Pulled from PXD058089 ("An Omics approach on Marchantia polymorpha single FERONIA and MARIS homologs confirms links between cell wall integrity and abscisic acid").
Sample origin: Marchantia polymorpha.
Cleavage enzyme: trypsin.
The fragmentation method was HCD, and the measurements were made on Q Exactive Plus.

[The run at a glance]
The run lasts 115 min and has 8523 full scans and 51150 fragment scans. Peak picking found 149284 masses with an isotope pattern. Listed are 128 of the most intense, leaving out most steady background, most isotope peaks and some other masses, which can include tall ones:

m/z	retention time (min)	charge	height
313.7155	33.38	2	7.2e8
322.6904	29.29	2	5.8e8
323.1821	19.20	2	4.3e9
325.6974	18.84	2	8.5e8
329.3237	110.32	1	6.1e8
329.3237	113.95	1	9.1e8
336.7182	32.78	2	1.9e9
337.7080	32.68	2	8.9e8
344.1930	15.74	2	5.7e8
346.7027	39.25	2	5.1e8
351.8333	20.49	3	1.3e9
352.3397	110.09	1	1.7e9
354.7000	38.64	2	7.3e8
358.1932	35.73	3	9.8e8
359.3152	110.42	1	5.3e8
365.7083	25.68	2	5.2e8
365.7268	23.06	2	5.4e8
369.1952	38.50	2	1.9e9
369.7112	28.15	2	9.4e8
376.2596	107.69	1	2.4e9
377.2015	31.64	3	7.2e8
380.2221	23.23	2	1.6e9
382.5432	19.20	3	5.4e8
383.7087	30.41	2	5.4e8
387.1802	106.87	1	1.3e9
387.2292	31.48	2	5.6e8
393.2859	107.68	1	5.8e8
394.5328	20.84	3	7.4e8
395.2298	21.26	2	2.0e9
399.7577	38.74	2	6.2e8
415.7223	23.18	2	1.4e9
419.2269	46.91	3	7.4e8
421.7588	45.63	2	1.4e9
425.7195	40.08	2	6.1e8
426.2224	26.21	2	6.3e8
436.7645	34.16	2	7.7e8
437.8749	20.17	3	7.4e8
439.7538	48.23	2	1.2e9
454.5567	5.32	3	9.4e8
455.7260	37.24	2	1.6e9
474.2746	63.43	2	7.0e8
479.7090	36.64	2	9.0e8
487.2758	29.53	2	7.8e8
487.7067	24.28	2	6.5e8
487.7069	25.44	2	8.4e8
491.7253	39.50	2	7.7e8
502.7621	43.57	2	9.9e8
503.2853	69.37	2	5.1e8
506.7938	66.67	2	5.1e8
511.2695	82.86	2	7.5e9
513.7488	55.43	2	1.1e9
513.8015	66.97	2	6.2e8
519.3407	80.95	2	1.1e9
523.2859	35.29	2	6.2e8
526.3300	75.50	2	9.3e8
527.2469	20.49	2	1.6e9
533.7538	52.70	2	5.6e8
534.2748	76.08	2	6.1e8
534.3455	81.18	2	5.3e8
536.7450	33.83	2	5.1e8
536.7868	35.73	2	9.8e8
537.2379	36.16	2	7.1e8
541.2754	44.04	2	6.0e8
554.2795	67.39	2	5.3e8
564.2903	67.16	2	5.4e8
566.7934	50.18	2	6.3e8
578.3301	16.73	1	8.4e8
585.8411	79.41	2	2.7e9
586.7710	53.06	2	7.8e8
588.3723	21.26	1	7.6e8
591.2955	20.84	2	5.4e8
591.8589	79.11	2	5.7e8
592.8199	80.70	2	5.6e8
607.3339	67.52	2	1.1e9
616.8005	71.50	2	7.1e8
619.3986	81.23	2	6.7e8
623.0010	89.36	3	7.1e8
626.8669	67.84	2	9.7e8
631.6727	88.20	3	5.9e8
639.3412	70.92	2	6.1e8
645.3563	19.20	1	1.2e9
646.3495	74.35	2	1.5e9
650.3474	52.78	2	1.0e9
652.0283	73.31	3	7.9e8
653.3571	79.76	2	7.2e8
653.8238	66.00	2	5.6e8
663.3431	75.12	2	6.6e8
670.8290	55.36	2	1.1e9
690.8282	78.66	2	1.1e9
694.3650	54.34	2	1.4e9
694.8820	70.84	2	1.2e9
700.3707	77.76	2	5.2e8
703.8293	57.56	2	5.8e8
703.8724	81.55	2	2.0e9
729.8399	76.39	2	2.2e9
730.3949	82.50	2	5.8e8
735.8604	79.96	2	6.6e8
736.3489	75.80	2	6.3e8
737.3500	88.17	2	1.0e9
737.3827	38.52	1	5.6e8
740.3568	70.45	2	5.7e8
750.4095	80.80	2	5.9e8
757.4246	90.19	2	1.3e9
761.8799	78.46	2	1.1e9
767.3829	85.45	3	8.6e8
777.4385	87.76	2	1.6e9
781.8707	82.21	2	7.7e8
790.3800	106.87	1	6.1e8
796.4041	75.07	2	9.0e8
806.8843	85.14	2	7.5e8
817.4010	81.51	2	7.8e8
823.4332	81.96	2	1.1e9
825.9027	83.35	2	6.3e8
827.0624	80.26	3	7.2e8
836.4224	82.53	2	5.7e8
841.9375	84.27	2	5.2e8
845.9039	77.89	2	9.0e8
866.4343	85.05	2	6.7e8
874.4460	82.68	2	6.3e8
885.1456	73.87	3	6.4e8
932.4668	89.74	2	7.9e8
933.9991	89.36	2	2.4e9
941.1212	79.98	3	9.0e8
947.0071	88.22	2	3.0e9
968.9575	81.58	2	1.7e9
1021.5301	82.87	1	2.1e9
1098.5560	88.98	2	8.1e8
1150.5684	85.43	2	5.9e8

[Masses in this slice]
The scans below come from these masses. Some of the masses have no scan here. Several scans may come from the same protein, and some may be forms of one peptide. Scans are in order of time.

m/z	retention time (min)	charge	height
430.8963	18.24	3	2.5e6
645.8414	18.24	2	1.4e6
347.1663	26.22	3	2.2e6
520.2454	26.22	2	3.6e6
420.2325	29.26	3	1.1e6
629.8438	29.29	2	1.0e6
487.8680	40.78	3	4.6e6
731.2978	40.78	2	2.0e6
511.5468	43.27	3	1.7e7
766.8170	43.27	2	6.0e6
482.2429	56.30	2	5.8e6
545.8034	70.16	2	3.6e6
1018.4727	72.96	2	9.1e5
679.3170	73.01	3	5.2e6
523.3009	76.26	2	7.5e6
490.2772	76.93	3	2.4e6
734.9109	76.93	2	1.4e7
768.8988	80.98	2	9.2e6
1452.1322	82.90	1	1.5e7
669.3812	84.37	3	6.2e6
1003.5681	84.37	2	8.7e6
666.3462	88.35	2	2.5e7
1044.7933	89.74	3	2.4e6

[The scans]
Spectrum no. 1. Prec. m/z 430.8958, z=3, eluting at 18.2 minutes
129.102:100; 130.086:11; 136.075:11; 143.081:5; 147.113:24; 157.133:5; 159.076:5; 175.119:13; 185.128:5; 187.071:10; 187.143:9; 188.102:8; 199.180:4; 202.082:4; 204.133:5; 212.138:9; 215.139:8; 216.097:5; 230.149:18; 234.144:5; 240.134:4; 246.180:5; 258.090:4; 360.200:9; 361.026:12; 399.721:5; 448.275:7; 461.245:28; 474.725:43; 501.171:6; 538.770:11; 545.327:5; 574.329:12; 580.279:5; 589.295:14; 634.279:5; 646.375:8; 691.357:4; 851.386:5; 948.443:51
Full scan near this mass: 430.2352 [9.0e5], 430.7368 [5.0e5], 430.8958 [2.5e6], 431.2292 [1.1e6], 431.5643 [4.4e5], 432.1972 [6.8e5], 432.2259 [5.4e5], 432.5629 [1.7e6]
Fragment ions: 129.102 = y1-H2O, 130.086 = y1-NH3, 147.113 = y1, 187.143 = a2, 215.139 = b2, 246.180 = y2, 448.275 = y4, 474.725 = y8^2, 501.171 = internal-PC(cam)QD, 538.770 = y9^2, 589.295 = y10^2, 691.357 = y6, 851.386 = y7, 948.443 = y8
Top candidate: ITKPC(cam)QDTTVK
Conf.: 0.99
Source protein: Expp1 protein (AXG93_4620s1530, A0A176VWZ5)

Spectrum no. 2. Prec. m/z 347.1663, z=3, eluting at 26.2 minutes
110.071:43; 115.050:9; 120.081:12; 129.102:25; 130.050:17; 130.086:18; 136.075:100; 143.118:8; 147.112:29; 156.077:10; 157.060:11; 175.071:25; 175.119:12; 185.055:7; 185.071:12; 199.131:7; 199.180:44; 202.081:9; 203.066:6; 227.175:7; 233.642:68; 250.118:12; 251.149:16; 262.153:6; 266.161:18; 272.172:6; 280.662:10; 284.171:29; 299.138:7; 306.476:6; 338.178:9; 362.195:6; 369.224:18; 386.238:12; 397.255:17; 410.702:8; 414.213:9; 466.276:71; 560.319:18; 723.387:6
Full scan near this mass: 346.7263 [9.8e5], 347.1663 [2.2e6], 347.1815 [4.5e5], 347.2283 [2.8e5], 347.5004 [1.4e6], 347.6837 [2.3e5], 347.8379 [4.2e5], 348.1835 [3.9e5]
Fragment ions: 110.071 = Imm-H, 129.102 = y1-H2O, 130.086 = y1-NH3, 136.075 = Imm-Y, 147.112 = y1, 175.071 = a2, 185.055 = b2-H2O, 199.131 = y3^2, 202.081 = internal-SN, 203.066 = b2, 251.149 = internal-IH, 266.161 = y2-H2O, 280.662 = y4^2, 284.171 = y2, 362.195 = y5^2, 397.255 = y3, 410.702 = y6-NH3^2, 414.213 = internal-YIH, 560.319 = y4, 723.387 = y5
Top candidate: DSNYYIHK
Conf.: 0.99
Source protein: Probable glucan 1,3-alpha-glucosidase (AXG93_2139s1020, A0A176WKH6)

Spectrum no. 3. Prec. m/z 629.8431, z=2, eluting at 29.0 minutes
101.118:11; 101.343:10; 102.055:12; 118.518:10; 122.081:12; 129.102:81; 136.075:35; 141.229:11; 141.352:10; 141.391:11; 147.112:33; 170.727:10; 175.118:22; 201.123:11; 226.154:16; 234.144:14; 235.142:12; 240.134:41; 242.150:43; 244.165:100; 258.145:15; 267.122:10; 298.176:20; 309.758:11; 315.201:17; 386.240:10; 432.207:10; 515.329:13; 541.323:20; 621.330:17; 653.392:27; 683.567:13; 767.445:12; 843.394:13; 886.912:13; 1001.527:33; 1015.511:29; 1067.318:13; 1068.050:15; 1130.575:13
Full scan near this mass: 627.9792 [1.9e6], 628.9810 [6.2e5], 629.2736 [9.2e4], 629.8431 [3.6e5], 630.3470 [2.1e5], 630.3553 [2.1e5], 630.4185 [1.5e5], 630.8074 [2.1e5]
Fragment ions: 102.055 = Imm-E, 129.102 = y1-H2O, 136.075 = Imm-Y, 147.112 = y1, 226.154 = y2-H2O, 240.134 = b2-H2O, 242.150 = internal-AVA, 244.165 = y2, 258.145 = b2, 298.176 = y3-NH3, 315.201 = y3, 386.240 = y4, 621.330 = parent-NH3^2, 653.392 = y7, 767.445 = y8, 1001.527 = y10, 1015.511 = b10, 1130.575 = y11
Top candidate: KEYANPAVAAPK
Conf.: 0.99
Source protein: EF-hand domain-containing protein (AXG93_4295s1310, A0A176WDH7)

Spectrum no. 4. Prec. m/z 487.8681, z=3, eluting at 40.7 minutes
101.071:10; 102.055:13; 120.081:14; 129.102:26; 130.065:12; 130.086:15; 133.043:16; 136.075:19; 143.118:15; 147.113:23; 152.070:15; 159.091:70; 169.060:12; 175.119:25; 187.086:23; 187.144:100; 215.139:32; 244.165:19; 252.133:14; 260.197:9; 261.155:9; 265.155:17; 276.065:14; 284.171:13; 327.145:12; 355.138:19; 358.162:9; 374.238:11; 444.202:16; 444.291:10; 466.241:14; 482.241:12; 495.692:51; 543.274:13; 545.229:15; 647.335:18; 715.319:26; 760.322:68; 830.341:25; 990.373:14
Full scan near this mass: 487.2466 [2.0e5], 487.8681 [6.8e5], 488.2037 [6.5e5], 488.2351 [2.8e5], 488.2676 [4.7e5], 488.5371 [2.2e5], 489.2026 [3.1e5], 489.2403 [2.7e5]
Fragment ions: 102.055 = a1, 129.102 = y1-H2O, 130.086 = y1-NH3, 133.043 = Imm-C(cam), 147.113 = y1, 159.091 = Imm-W, 169.060 = b2-H2O, 284.171 = y2, 355.138 = b3-H2O, 358.162 = y6^2, 444.202 = y3, 495.692 = y8^2, 543.274 = y4, 545.229 = y9^2, 715.319 = y6, 830.341 = y7, 990.373 = y8
Top candidate: EGWVC(cam)DGDVC(cam)HK
Conf.: 0.99
Source protein: protein-disulfide reductase (Mp_3g20240, A0AAF6B2V3)

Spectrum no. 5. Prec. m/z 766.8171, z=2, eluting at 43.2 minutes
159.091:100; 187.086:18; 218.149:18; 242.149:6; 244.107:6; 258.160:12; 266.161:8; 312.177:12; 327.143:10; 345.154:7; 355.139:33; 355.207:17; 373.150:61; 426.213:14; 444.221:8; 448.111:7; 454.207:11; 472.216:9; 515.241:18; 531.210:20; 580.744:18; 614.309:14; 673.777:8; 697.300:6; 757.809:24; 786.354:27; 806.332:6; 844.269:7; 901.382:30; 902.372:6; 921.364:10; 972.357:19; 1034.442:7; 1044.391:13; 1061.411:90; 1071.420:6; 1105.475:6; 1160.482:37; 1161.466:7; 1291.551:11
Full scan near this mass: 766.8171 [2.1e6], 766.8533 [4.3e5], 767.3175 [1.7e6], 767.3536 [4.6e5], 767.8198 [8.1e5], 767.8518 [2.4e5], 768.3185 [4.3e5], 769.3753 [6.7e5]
Relative to scan 4, this peptide measures about 71.04 Da heavier. Shifted by that mass: that scan's y1 to 218.149 (y2 here), y2 to 355.207 (y3 here), y3 to 515.241 (y4 here), y4 to 614.309 (y5 here), y6 to 786.354 (y7 here).
Fragment ions: 159.091 = Imm-W, 218.149 = y2, 244.107 = internal-GW, 266.161 = internal-HK, 345.154 = a3, 355.139 = b3-H2O, 355.207 = y3, 373.150 = b3, 444.221 = a4, 448.111 = internal-C(cam)DGD, 454.207 = b4-H2O, 472.216 = b4, 515.241 = y4, 531.210 = y9^2, 580.744 = y10^2, 614.309 = y5, 673.777 = y11^2, 757.809 = parent-H2O^2, 786.354 = y7, 901.382 = y8, 1044.391 = y9-NH3, 1061.411 = y9, 1160.482 = y10
Top candidate: EGWVC(cam)DGDVC(cam)HKA
Conf.: 0.99
Source protein: protein-disulfide reductase (Mp_3g20240, A0AAF6B2V3)

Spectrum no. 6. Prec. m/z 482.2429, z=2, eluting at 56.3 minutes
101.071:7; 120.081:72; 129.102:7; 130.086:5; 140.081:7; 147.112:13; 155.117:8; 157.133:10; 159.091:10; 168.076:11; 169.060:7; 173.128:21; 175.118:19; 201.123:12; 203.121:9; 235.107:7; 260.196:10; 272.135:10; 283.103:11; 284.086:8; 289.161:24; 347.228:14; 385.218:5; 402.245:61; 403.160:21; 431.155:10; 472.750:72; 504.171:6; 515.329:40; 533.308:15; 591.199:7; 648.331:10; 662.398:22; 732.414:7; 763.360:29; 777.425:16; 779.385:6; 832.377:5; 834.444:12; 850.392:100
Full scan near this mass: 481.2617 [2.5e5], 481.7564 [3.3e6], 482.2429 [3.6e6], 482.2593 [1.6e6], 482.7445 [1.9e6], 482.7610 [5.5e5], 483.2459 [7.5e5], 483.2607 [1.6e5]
Fragment ions: 129.102 = y1-H2O, 130.086 = y1-NH3, 147.112 = y1, 159.091 = Imm-W, 173.128 = a2, 201.123 = b2, 260.196 = y2, 347.228 = y3, 504.171 = internal-SDDW, 533.308 = y4, 648.331 = y5, 763.360 = y6, 832.377 = y7-H2O, 850.392 = y7
Top candidate: ISDDWSIK
Conf.: 0.99
Source protein: Probable glucan 1,3-alpha-glucosidase (AXG93_2139s1020, A0A176WKH6)
Looks chimeric with: QGDFLLNR [z=2] - 175.118 = y1, 289.161 = y2, 402.245 = y3, 515.329 = y4, 662.398 = y5, 777.425 = y6, 834.444 = y7

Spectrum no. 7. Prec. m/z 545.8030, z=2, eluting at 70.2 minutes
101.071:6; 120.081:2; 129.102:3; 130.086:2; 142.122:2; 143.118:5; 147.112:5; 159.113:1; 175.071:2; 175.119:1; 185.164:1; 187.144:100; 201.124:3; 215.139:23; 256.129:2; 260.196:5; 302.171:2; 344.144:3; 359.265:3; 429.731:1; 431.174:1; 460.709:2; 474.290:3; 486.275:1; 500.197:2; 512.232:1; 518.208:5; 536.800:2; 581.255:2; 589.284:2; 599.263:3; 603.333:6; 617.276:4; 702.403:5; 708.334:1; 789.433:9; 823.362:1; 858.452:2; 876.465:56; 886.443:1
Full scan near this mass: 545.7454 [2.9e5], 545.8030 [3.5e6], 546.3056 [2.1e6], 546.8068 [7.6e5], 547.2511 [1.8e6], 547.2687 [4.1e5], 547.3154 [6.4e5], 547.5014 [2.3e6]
Fragment ions: 129.102 = y1-H2O, 130.086 = y1-NH3, 147.112 = y1, 175.071 = internal-SS, 187.144 = a2, 201.124 = internal-LS, 215.139 = b2, 260.196 = y2, 302.171 = b3, 344.144 = internal-VED, 359.265 = y3, 429.731 = y8-H2O^2, 431.174 = internal-SVED, 474.290 = y4, 486.275 = y9-H2O^2, 536.800 = parent-H2O^2, 603.333 = y5, 702.403 = y6, 789.433 = y7, 858.452 = y8-H2O, 876.465 = y8
Top candidate: TLSSVEDVLK
Conf.: 0.99
Source protein: EF-hand domain-containing protein (AXG93_4295s1310, A0A176WDH7)

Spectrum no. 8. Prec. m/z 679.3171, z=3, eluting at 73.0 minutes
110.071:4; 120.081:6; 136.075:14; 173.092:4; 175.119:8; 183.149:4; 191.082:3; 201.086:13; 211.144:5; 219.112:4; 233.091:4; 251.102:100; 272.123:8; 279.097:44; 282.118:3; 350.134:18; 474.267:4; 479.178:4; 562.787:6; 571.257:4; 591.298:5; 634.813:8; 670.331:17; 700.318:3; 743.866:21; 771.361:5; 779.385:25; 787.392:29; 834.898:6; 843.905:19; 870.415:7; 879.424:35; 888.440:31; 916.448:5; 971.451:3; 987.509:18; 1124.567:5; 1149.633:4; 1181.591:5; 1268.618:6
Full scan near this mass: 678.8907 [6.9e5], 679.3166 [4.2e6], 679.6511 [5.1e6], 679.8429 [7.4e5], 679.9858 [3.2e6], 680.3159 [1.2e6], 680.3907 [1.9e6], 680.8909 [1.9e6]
Fragment ions: 110.071 = Imm-H, 120.081 = Imm-F, 136.075 = Imm-Y, 173.092 = internal-AE-CO, 175.119 = y1, 201.086 = internal-AE, 219.112 = internal-AF, 251.102 = a2, 272.123 = internal-AEA, 279.097 = b2, 282.118 = internal-SGH, 350.134 = b3, 474.267 = y4, 479.178 = b4, 562.787 = y10^2, 591.298 = y11^2, 634.813 = y12^2, 670.331 = y13^2, 743.866 = y14^2, 779.385 = y15^2, 787.392 = y7, 834.898 = y16-H2O^2, 843.905 = y16^2, 879.424 = y17^2, 888.440 = y8, 987.509 = y9, 1124.567 = y10, 1181.591 = y11, 1268.618 = y12
Top candidate: DYAEAFASGHVTPSEVAER
Conf.: 0.99
Source protein: EF-hand domain-containing protein (AXG93_4295s1310, A0A176WDH7)

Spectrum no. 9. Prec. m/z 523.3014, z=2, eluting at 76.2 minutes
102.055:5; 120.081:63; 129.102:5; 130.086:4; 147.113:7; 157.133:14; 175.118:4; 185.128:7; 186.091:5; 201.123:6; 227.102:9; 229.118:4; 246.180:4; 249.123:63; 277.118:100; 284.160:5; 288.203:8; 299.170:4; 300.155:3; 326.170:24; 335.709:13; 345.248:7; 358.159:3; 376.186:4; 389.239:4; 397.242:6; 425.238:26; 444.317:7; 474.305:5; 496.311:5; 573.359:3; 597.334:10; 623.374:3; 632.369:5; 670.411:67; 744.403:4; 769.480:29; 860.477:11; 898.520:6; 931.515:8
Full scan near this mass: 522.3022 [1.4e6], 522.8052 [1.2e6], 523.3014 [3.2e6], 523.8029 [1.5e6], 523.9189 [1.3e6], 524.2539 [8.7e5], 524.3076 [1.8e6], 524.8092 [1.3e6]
Fragment ions: 102.055 = Imm-E, 120.081 = Imm-F, 129.102 = y1-H2O, 130.086 = y1-NH3, 147.113 = y1, 201.123 = internal-EV-CO, 227.102 = internal-PE, 229.118 = internal-EV, 246.180 = y2, 249.123 = a2, 277.118 = b2, 326.170 = internal-EVP, 335.709 = y6^2, 345.248 = y3, 376.186 = b3, 425.238 = internal-VPEV, 444.317 = y4, 573.359 = y5, 670.411 = y6, 769.480 = y7, 898.520 = y8
Top candidate: FEVPEVVVK
Conf.: 0.99
Source protein: Probable glucan 1,3-alpha-glucosidase (AXG93_2139s1020, A0A176WKH6)

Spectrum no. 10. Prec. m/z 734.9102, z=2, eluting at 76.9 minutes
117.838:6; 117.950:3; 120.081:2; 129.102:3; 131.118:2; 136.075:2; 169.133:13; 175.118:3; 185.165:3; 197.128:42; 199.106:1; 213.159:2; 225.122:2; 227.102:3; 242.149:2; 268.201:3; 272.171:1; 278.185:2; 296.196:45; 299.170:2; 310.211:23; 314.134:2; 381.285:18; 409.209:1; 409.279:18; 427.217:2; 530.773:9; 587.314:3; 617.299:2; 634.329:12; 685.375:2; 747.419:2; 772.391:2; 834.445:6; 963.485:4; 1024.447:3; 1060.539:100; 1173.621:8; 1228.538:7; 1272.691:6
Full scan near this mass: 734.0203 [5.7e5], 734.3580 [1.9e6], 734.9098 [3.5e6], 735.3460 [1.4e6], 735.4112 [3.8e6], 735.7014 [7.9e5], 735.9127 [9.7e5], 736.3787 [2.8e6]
Fragment ions: 136.075 = Imm-Y, 169.133 = a2, 175.118 = y1, 185.165 = internal-VI-CO, 197.128 = b2, 199.106 = internal-PE-CO, 213.159 = internal-VI, 227.102 = internal-PE, 268.201 = a3, 278.185 = b3-H2O, 296.196 = b3, 310.211 = internal-PVI, 314.134 = internal-PES, 381.285 = a4, 409.209 = y7-NH3^2, 409.279 = b4, 427.217 = internal-IPES, 530.773 = y9^2, 587.314 = y10^2, 617.299 = y5-NH3, 634.329 = y5, 685.375 = y12^2, 747.419 = y6, 834.445 = y7, 963.485 = y8, 1060.539 = y9, 1173.621 = y10, 1272.691 = y11
Top candidate: VPVIPESIPAYQR
Conf.: 0.99
Source protein: Probable glucan 1,3-alpha-glucosidase (AXG93_2139s1020, A0A176WKH6)

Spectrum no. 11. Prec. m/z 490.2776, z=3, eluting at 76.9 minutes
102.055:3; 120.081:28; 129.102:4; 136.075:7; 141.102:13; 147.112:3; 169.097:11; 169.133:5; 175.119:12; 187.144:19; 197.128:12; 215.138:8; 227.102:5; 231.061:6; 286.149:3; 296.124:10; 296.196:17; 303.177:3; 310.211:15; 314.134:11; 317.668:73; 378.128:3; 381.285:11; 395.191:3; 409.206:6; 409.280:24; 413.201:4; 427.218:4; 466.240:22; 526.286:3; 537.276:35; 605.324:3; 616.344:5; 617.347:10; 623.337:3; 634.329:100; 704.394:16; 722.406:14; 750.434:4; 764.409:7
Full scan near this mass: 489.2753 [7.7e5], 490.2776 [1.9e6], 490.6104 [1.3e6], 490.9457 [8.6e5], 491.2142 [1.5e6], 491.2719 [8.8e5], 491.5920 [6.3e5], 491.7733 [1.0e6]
The same neutral mass as scan 10, in a different charge state and at about the same time. Recurring here: scan 10's b2, b3, b4, y1 and y5.
Fragment ions: 102.055 = Imm-E, 136.075 = Imm-Y, 141.102 = internal-PA-CO, 169.097 = internal-PA, 169.133 = a2, 175.119 = y1, 197.128 = b2, 227.102 = internal-PE, 286.149 = y2-NH3, 296.124 = internal-PES-H2O, 296.196 = b3, 303.177 = y2, 310.211 = internal-PVI, 314.134 = internal-PES, 317.668 = y5^2, 381.285 = a4, 409.280 = b4, 427.218 = internal-IPES, 466.240 = y3, 537.276 = y4, 623.337 = internal-PVIPES, 634.329 = y5, 704.394 = b7-H2O, 722.406 = b7
Top candidate: VPVIPESIPAYQR
Conf.: 0.99
Source protein: Probable glucan 1,3-alpha-glucosidase (AXG93_2139s1020, A0A176WKH6)

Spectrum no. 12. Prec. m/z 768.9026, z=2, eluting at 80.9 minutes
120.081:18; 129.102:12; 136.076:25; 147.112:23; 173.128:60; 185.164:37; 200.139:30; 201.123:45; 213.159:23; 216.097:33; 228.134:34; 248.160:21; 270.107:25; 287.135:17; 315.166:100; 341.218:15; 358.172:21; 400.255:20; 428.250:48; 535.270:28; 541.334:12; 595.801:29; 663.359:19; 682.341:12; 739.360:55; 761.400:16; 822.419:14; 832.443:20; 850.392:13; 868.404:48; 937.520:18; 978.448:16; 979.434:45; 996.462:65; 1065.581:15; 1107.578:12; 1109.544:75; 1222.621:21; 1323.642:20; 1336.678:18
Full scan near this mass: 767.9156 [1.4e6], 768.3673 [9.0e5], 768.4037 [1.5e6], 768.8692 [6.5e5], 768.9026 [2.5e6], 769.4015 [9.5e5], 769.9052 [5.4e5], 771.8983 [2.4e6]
Fragment ions: 120.081 = Imm-F, 129.102 = y1-H2O, 147.112 = y1, 173.128 = a2, 200.139 = internal-LN-CO, 201.123 = b2, 228.134 = internal-LN, 248.160 = y2, 315.166 = b3, 341.218 = internal-LNL, 400.255 = a4, 428.250 = b4, 535.270 = y5, 541.334 = b5, 682.341 = y6, 739.360 = y7, 850.392 = y8-H2O, 868.404 = y8, 978.448 = y9-H2O, 979.434 = y9-NH3, 996.462 = y9, 1109.544 = y10, 1222.621 = y11, 1336.678 = y12
Top candidate: SLNLLQEGFGTETK
Conf.: 0.99
Source protein: EF-hand domain-containing protein (AXG93_4295s1310, A0A176WDH7)

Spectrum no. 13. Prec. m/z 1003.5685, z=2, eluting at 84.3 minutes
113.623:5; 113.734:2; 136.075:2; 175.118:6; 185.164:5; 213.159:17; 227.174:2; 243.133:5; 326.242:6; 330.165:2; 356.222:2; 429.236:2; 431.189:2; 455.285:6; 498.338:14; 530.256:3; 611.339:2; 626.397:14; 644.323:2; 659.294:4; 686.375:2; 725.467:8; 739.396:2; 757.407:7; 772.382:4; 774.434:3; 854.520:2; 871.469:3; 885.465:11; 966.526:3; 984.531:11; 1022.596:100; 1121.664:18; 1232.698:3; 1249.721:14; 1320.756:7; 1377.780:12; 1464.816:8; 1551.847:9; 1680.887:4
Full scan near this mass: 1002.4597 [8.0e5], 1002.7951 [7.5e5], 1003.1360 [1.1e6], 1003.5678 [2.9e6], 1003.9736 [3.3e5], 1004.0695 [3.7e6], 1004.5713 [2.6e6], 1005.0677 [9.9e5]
Fragment ions: 175.118 = y1, 185.164 = a2, 213.159 = b2, 227.174 = internal-LI, 243.133 = internal-IE, 326.242 = b3, 330.165 = internal-IES, 455.285 = b4, 498.338 = y4, 611.339 = b6-H2O, 626.397 = y6, 686.375 = b7, 725.467 = y7, 739.396 = b8-H2O, 757.407 = b8, 885.465 = b9, 966.526 = b10-H2O, 984.531 = b10, 1022.596 = y10, 1121.664 = y11, 1232.698 = y12-NH3, 1249.721 = y12, 1320.756 = y13, 1377.780 = y14, 1464.816 = y15, 1551.847 = y16, 1680.887 = y17
Top candidate: VLIESSGAQVPAEVGAPLLR
Conf.: 0.99
Source protein: Probable glucan 1,3-alpha-glucosidase (AXG93_2139s1020, A0A176WKH6)

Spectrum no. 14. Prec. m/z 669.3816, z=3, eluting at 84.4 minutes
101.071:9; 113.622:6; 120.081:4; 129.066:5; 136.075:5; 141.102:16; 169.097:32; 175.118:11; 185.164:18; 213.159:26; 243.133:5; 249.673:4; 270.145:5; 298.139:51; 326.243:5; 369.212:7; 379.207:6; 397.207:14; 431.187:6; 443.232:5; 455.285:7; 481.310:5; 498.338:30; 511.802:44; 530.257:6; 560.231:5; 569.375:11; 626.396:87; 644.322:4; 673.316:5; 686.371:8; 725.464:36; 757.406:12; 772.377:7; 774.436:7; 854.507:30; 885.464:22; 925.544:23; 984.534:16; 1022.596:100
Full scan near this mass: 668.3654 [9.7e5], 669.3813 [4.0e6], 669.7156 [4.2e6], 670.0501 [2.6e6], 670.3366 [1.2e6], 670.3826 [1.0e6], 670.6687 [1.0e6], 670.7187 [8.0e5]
The same neutral mass as scan 13, in a different charge state and at about the same time. Shared peaks include that scan's b8, b9, b10, y1, y4, y6, y7 and y10.
Fragment ions: 101.071 = Imm-Q, 129.066 = internal-GA, 141.102 = internal-PA-CO, 169.097 = internal-PA, 175.118 = y1, 185.164 = a2, 213.159 = b2, 243.133 = internal-IE, 249.673 = y4^2, 298.139 = internal-PAE, 326.243 = b3, 397.207 = internal-VPAE, 455.285 = b4, 481.310 = y4-NH3, 498.338 = y4, 511.802 = y10^2, 569.375 = y5, 626.396 = y6, 686.371 = b7, 725.464 = y7, 757.406 = b8, 854.507 = y8, 885.464 = b9, 925.544 = y9, 984.534 = b10, 1022.596 = y10
Top candidate: VLIESSGAQVPAEVGAPLLR
Conf.: 0.99
Source protein: Probable glucan 1,3-alpha-glucosidase (AXG93_2139s1020, A0A176WKH6)

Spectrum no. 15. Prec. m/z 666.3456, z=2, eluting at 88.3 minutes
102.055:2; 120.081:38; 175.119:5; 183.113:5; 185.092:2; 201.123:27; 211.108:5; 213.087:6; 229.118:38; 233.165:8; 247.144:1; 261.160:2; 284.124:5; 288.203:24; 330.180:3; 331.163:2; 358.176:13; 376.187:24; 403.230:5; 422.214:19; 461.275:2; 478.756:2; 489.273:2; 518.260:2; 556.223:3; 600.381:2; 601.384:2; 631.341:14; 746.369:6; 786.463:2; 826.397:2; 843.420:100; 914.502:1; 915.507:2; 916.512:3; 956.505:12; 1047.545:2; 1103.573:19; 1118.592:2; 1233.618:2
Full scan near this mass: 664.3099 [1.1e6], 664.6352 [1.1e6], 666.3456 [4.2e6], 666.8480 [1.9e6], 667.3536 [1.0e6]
Fragment ions: 102.055 = a1, 120.081 = Imm-F, 175.119 = y1, 185.092 = internal-PD-CO, 201.123 = a2, 211.108 = b2-H2O, 213.087 = internal-PD, 229.118 = b2, 233.165 = internal-FL-CO, 247.144 = internal-VF, 261.160 = internal-FL, 288.203 = y2, 358.176 = b3-H2O, 376.187 = b3, 403.230 = y3, 422.214 = y7^2, 461.275 = a4, 478.756 = y8^2, 489.273 = b4, 518.260 = y4, 556.223 = internal-PDLDD, 631.341 = y5, 746.369 = y6, 826.397 = y7-NH3, 843.420 = y7, 956.505 = y8, 1103.573 = y9
Top candidate: EVFLPDLDDLR
Conf.: 0.99
Source protein: EF-hand domain-containing protein (AXG93_4295s1310, A0A176WDH7)

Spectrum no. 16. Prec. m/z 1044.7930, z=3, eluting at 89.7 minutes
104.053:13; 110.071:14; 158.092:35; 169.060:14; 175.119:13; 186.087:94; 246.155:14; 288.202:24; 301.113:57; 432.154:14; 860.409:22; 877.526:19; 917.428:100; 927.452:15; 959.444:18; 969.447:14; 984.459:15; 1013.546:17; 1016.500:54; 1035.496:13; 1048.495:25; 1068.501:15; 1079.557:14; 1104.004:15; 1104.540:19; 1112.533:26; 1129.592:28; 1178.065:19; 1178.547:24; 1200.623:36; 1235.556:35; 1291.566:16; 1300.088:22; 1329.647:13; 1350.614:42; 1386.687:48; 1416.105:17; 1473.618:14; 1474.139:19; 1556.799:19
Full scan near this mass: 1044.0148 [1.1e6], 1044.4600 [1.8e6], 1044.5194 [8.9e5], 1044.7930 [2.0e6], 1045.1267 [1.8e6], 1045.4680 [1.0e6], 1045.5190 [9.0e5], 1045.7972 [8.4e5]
Fragment ions: 104.053 = Imm-M, 158.092 = a2, 169.060 = b2-NH3, 186.087 = b2, 301.113 = b3, 432.154 = b4, 984.459 = y17^2, 1048.495 = y18^2, 1079.557 = y9, 1104.004 = y19-NH3^2, 1112.533 = y19^2, 1178.065 = y20^2, 1235.556 = y21^2, 1291.566 = y22-NH3^2, 1300.088 = y22^2, 1350.614 = y23^2, 1416.105 = y24^2, 1473.618 = y25^2
Top candidate: NADMTEDMQQDAIEC(cam)ATQALDKYNVEK as its M+1 isotope
Conf.: 0.90
Source protein: Dynein light chain (AXG93_374s1020, A0A176WK95)

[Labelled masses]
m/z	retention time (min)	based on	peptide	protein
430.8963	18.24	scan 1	ITKPC(cam)QDTTVK	Expp1 protein (A0A176VWZ5)
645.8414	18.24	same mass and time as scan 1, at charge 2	ITKPC(cam)QDTTVK	Expp1 protein (A0A176VWZ5)
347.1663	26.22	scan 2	DSNYYIHK	Probable glucan 1,3-alpha-glucosidase (A0A176WKH6)
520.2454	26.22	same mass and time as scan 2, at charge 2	DSNYYIHK	Probable glucan 1,3-alpha-glucosidase (A0A176WKH6)
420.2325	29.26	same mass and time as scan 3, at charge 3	KEYANPAVAAPK	EF-hand domain-containing protein (A0A176WDH7)
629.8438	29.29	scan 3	KEYANPAVAAPK	EF-hand domain-containing protein (A0A176WDH7)
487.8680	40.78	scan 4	EGWVC(cam)DGDVC(cam)HK	protein-disulfide reductase (A0AAF6B2V3)
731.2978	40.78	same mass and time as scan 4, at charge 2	EGWVC(cam)DGDVC(cam)HK	protein-disulfide reductase (A0AAF6B2V3)
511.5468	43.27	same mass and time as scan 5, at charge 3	EGWVC(cam)DGDVC(cam)HKA	protein-disulfide reductase (A0AAF6B2V3)
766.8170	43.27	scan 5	EGWVC(cam)DGDVC(cam)HKA	protein-disulfide reductase (A0AAF6B2V3)
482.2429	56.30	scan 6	ISDDWSIK	Probable glucan 1,3-alpha-glucosidase (A0A176WKH6)
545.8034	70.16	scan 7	TLSSVEDVLK	EF-hand domain-containing protein (A0A176WDH7)
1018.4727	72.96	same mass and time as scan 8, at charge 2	DYAEAFASGHVTPSEVAER	EF-hand domain-containing protein (A0A176WDH7)
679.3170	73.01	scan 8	DYAEAFASGHVTPSEVAER	EF-hand domain-containing protein (A0A176WDH7)
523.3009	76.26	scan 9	FEVPEVVVK	Probable glucan 1,3-alpha-glucosidase (A0A176WKH6)
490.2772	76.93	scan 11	VPVIPESIPAYQR	Probable glucan 1,3-alpha-glucosidase (A0A176WKH6)
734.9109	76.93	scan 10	VPVIPESIPAYQR	Probable glucan 1,3-alpha-glucosidase (A0A176WKH6)
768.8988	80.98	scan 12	SLNLLQEGFGTETK	EF-hand domain-containing protein (A0A176WDH7)
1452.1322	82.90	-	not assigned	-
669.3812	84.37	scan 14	VLIESSGAQVPAEVGAPLLR	Probable glucan 1,3-alpha-glucosidase (A0A176WKH6)
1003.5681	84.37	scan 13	VLIESSGAQVPAEVGAPLLR	Probable glucan 1,3-alpha-glucosidase (A0A176WKH6)
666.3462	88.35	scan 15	EVFLPDLDDLR	EF-hand domain-containing protein (A0A176WDH7)
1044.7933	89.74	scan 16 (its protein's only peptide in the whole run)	NADMTEDMQQDAIEC(cam)ATQALDKYNVEK as its M+1 isotope	Dynein light chain (A0A176WK95) (rests on one peptide)

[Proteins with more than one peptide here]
- Scans 2, 6, 9, 10, 11, 13 and 14: 5 peptides of Probable glucan 1,3-alpha-glucosidase (AXG93_2139s1020, A0A176WKH6). These scans cover residues 153-161, 470-477, 788-800, 905-924 and 942-949 of its 951 residues.
- Scans 3, 7, 8, 12 and 15: 5 peptides of EF-hand domain-containing protein (AXG93_4295s1310, A0A176WDH7). These scans cover residues 110-119, 122-133, 239-257 and 519-543 of its 835 residues.
- Scans 4 and 5: 2 peptides of protein-disulfide reductase (Mp_3g20240, A0AAF6B2V3). These scans cover residues 620-632 of its 632 residues.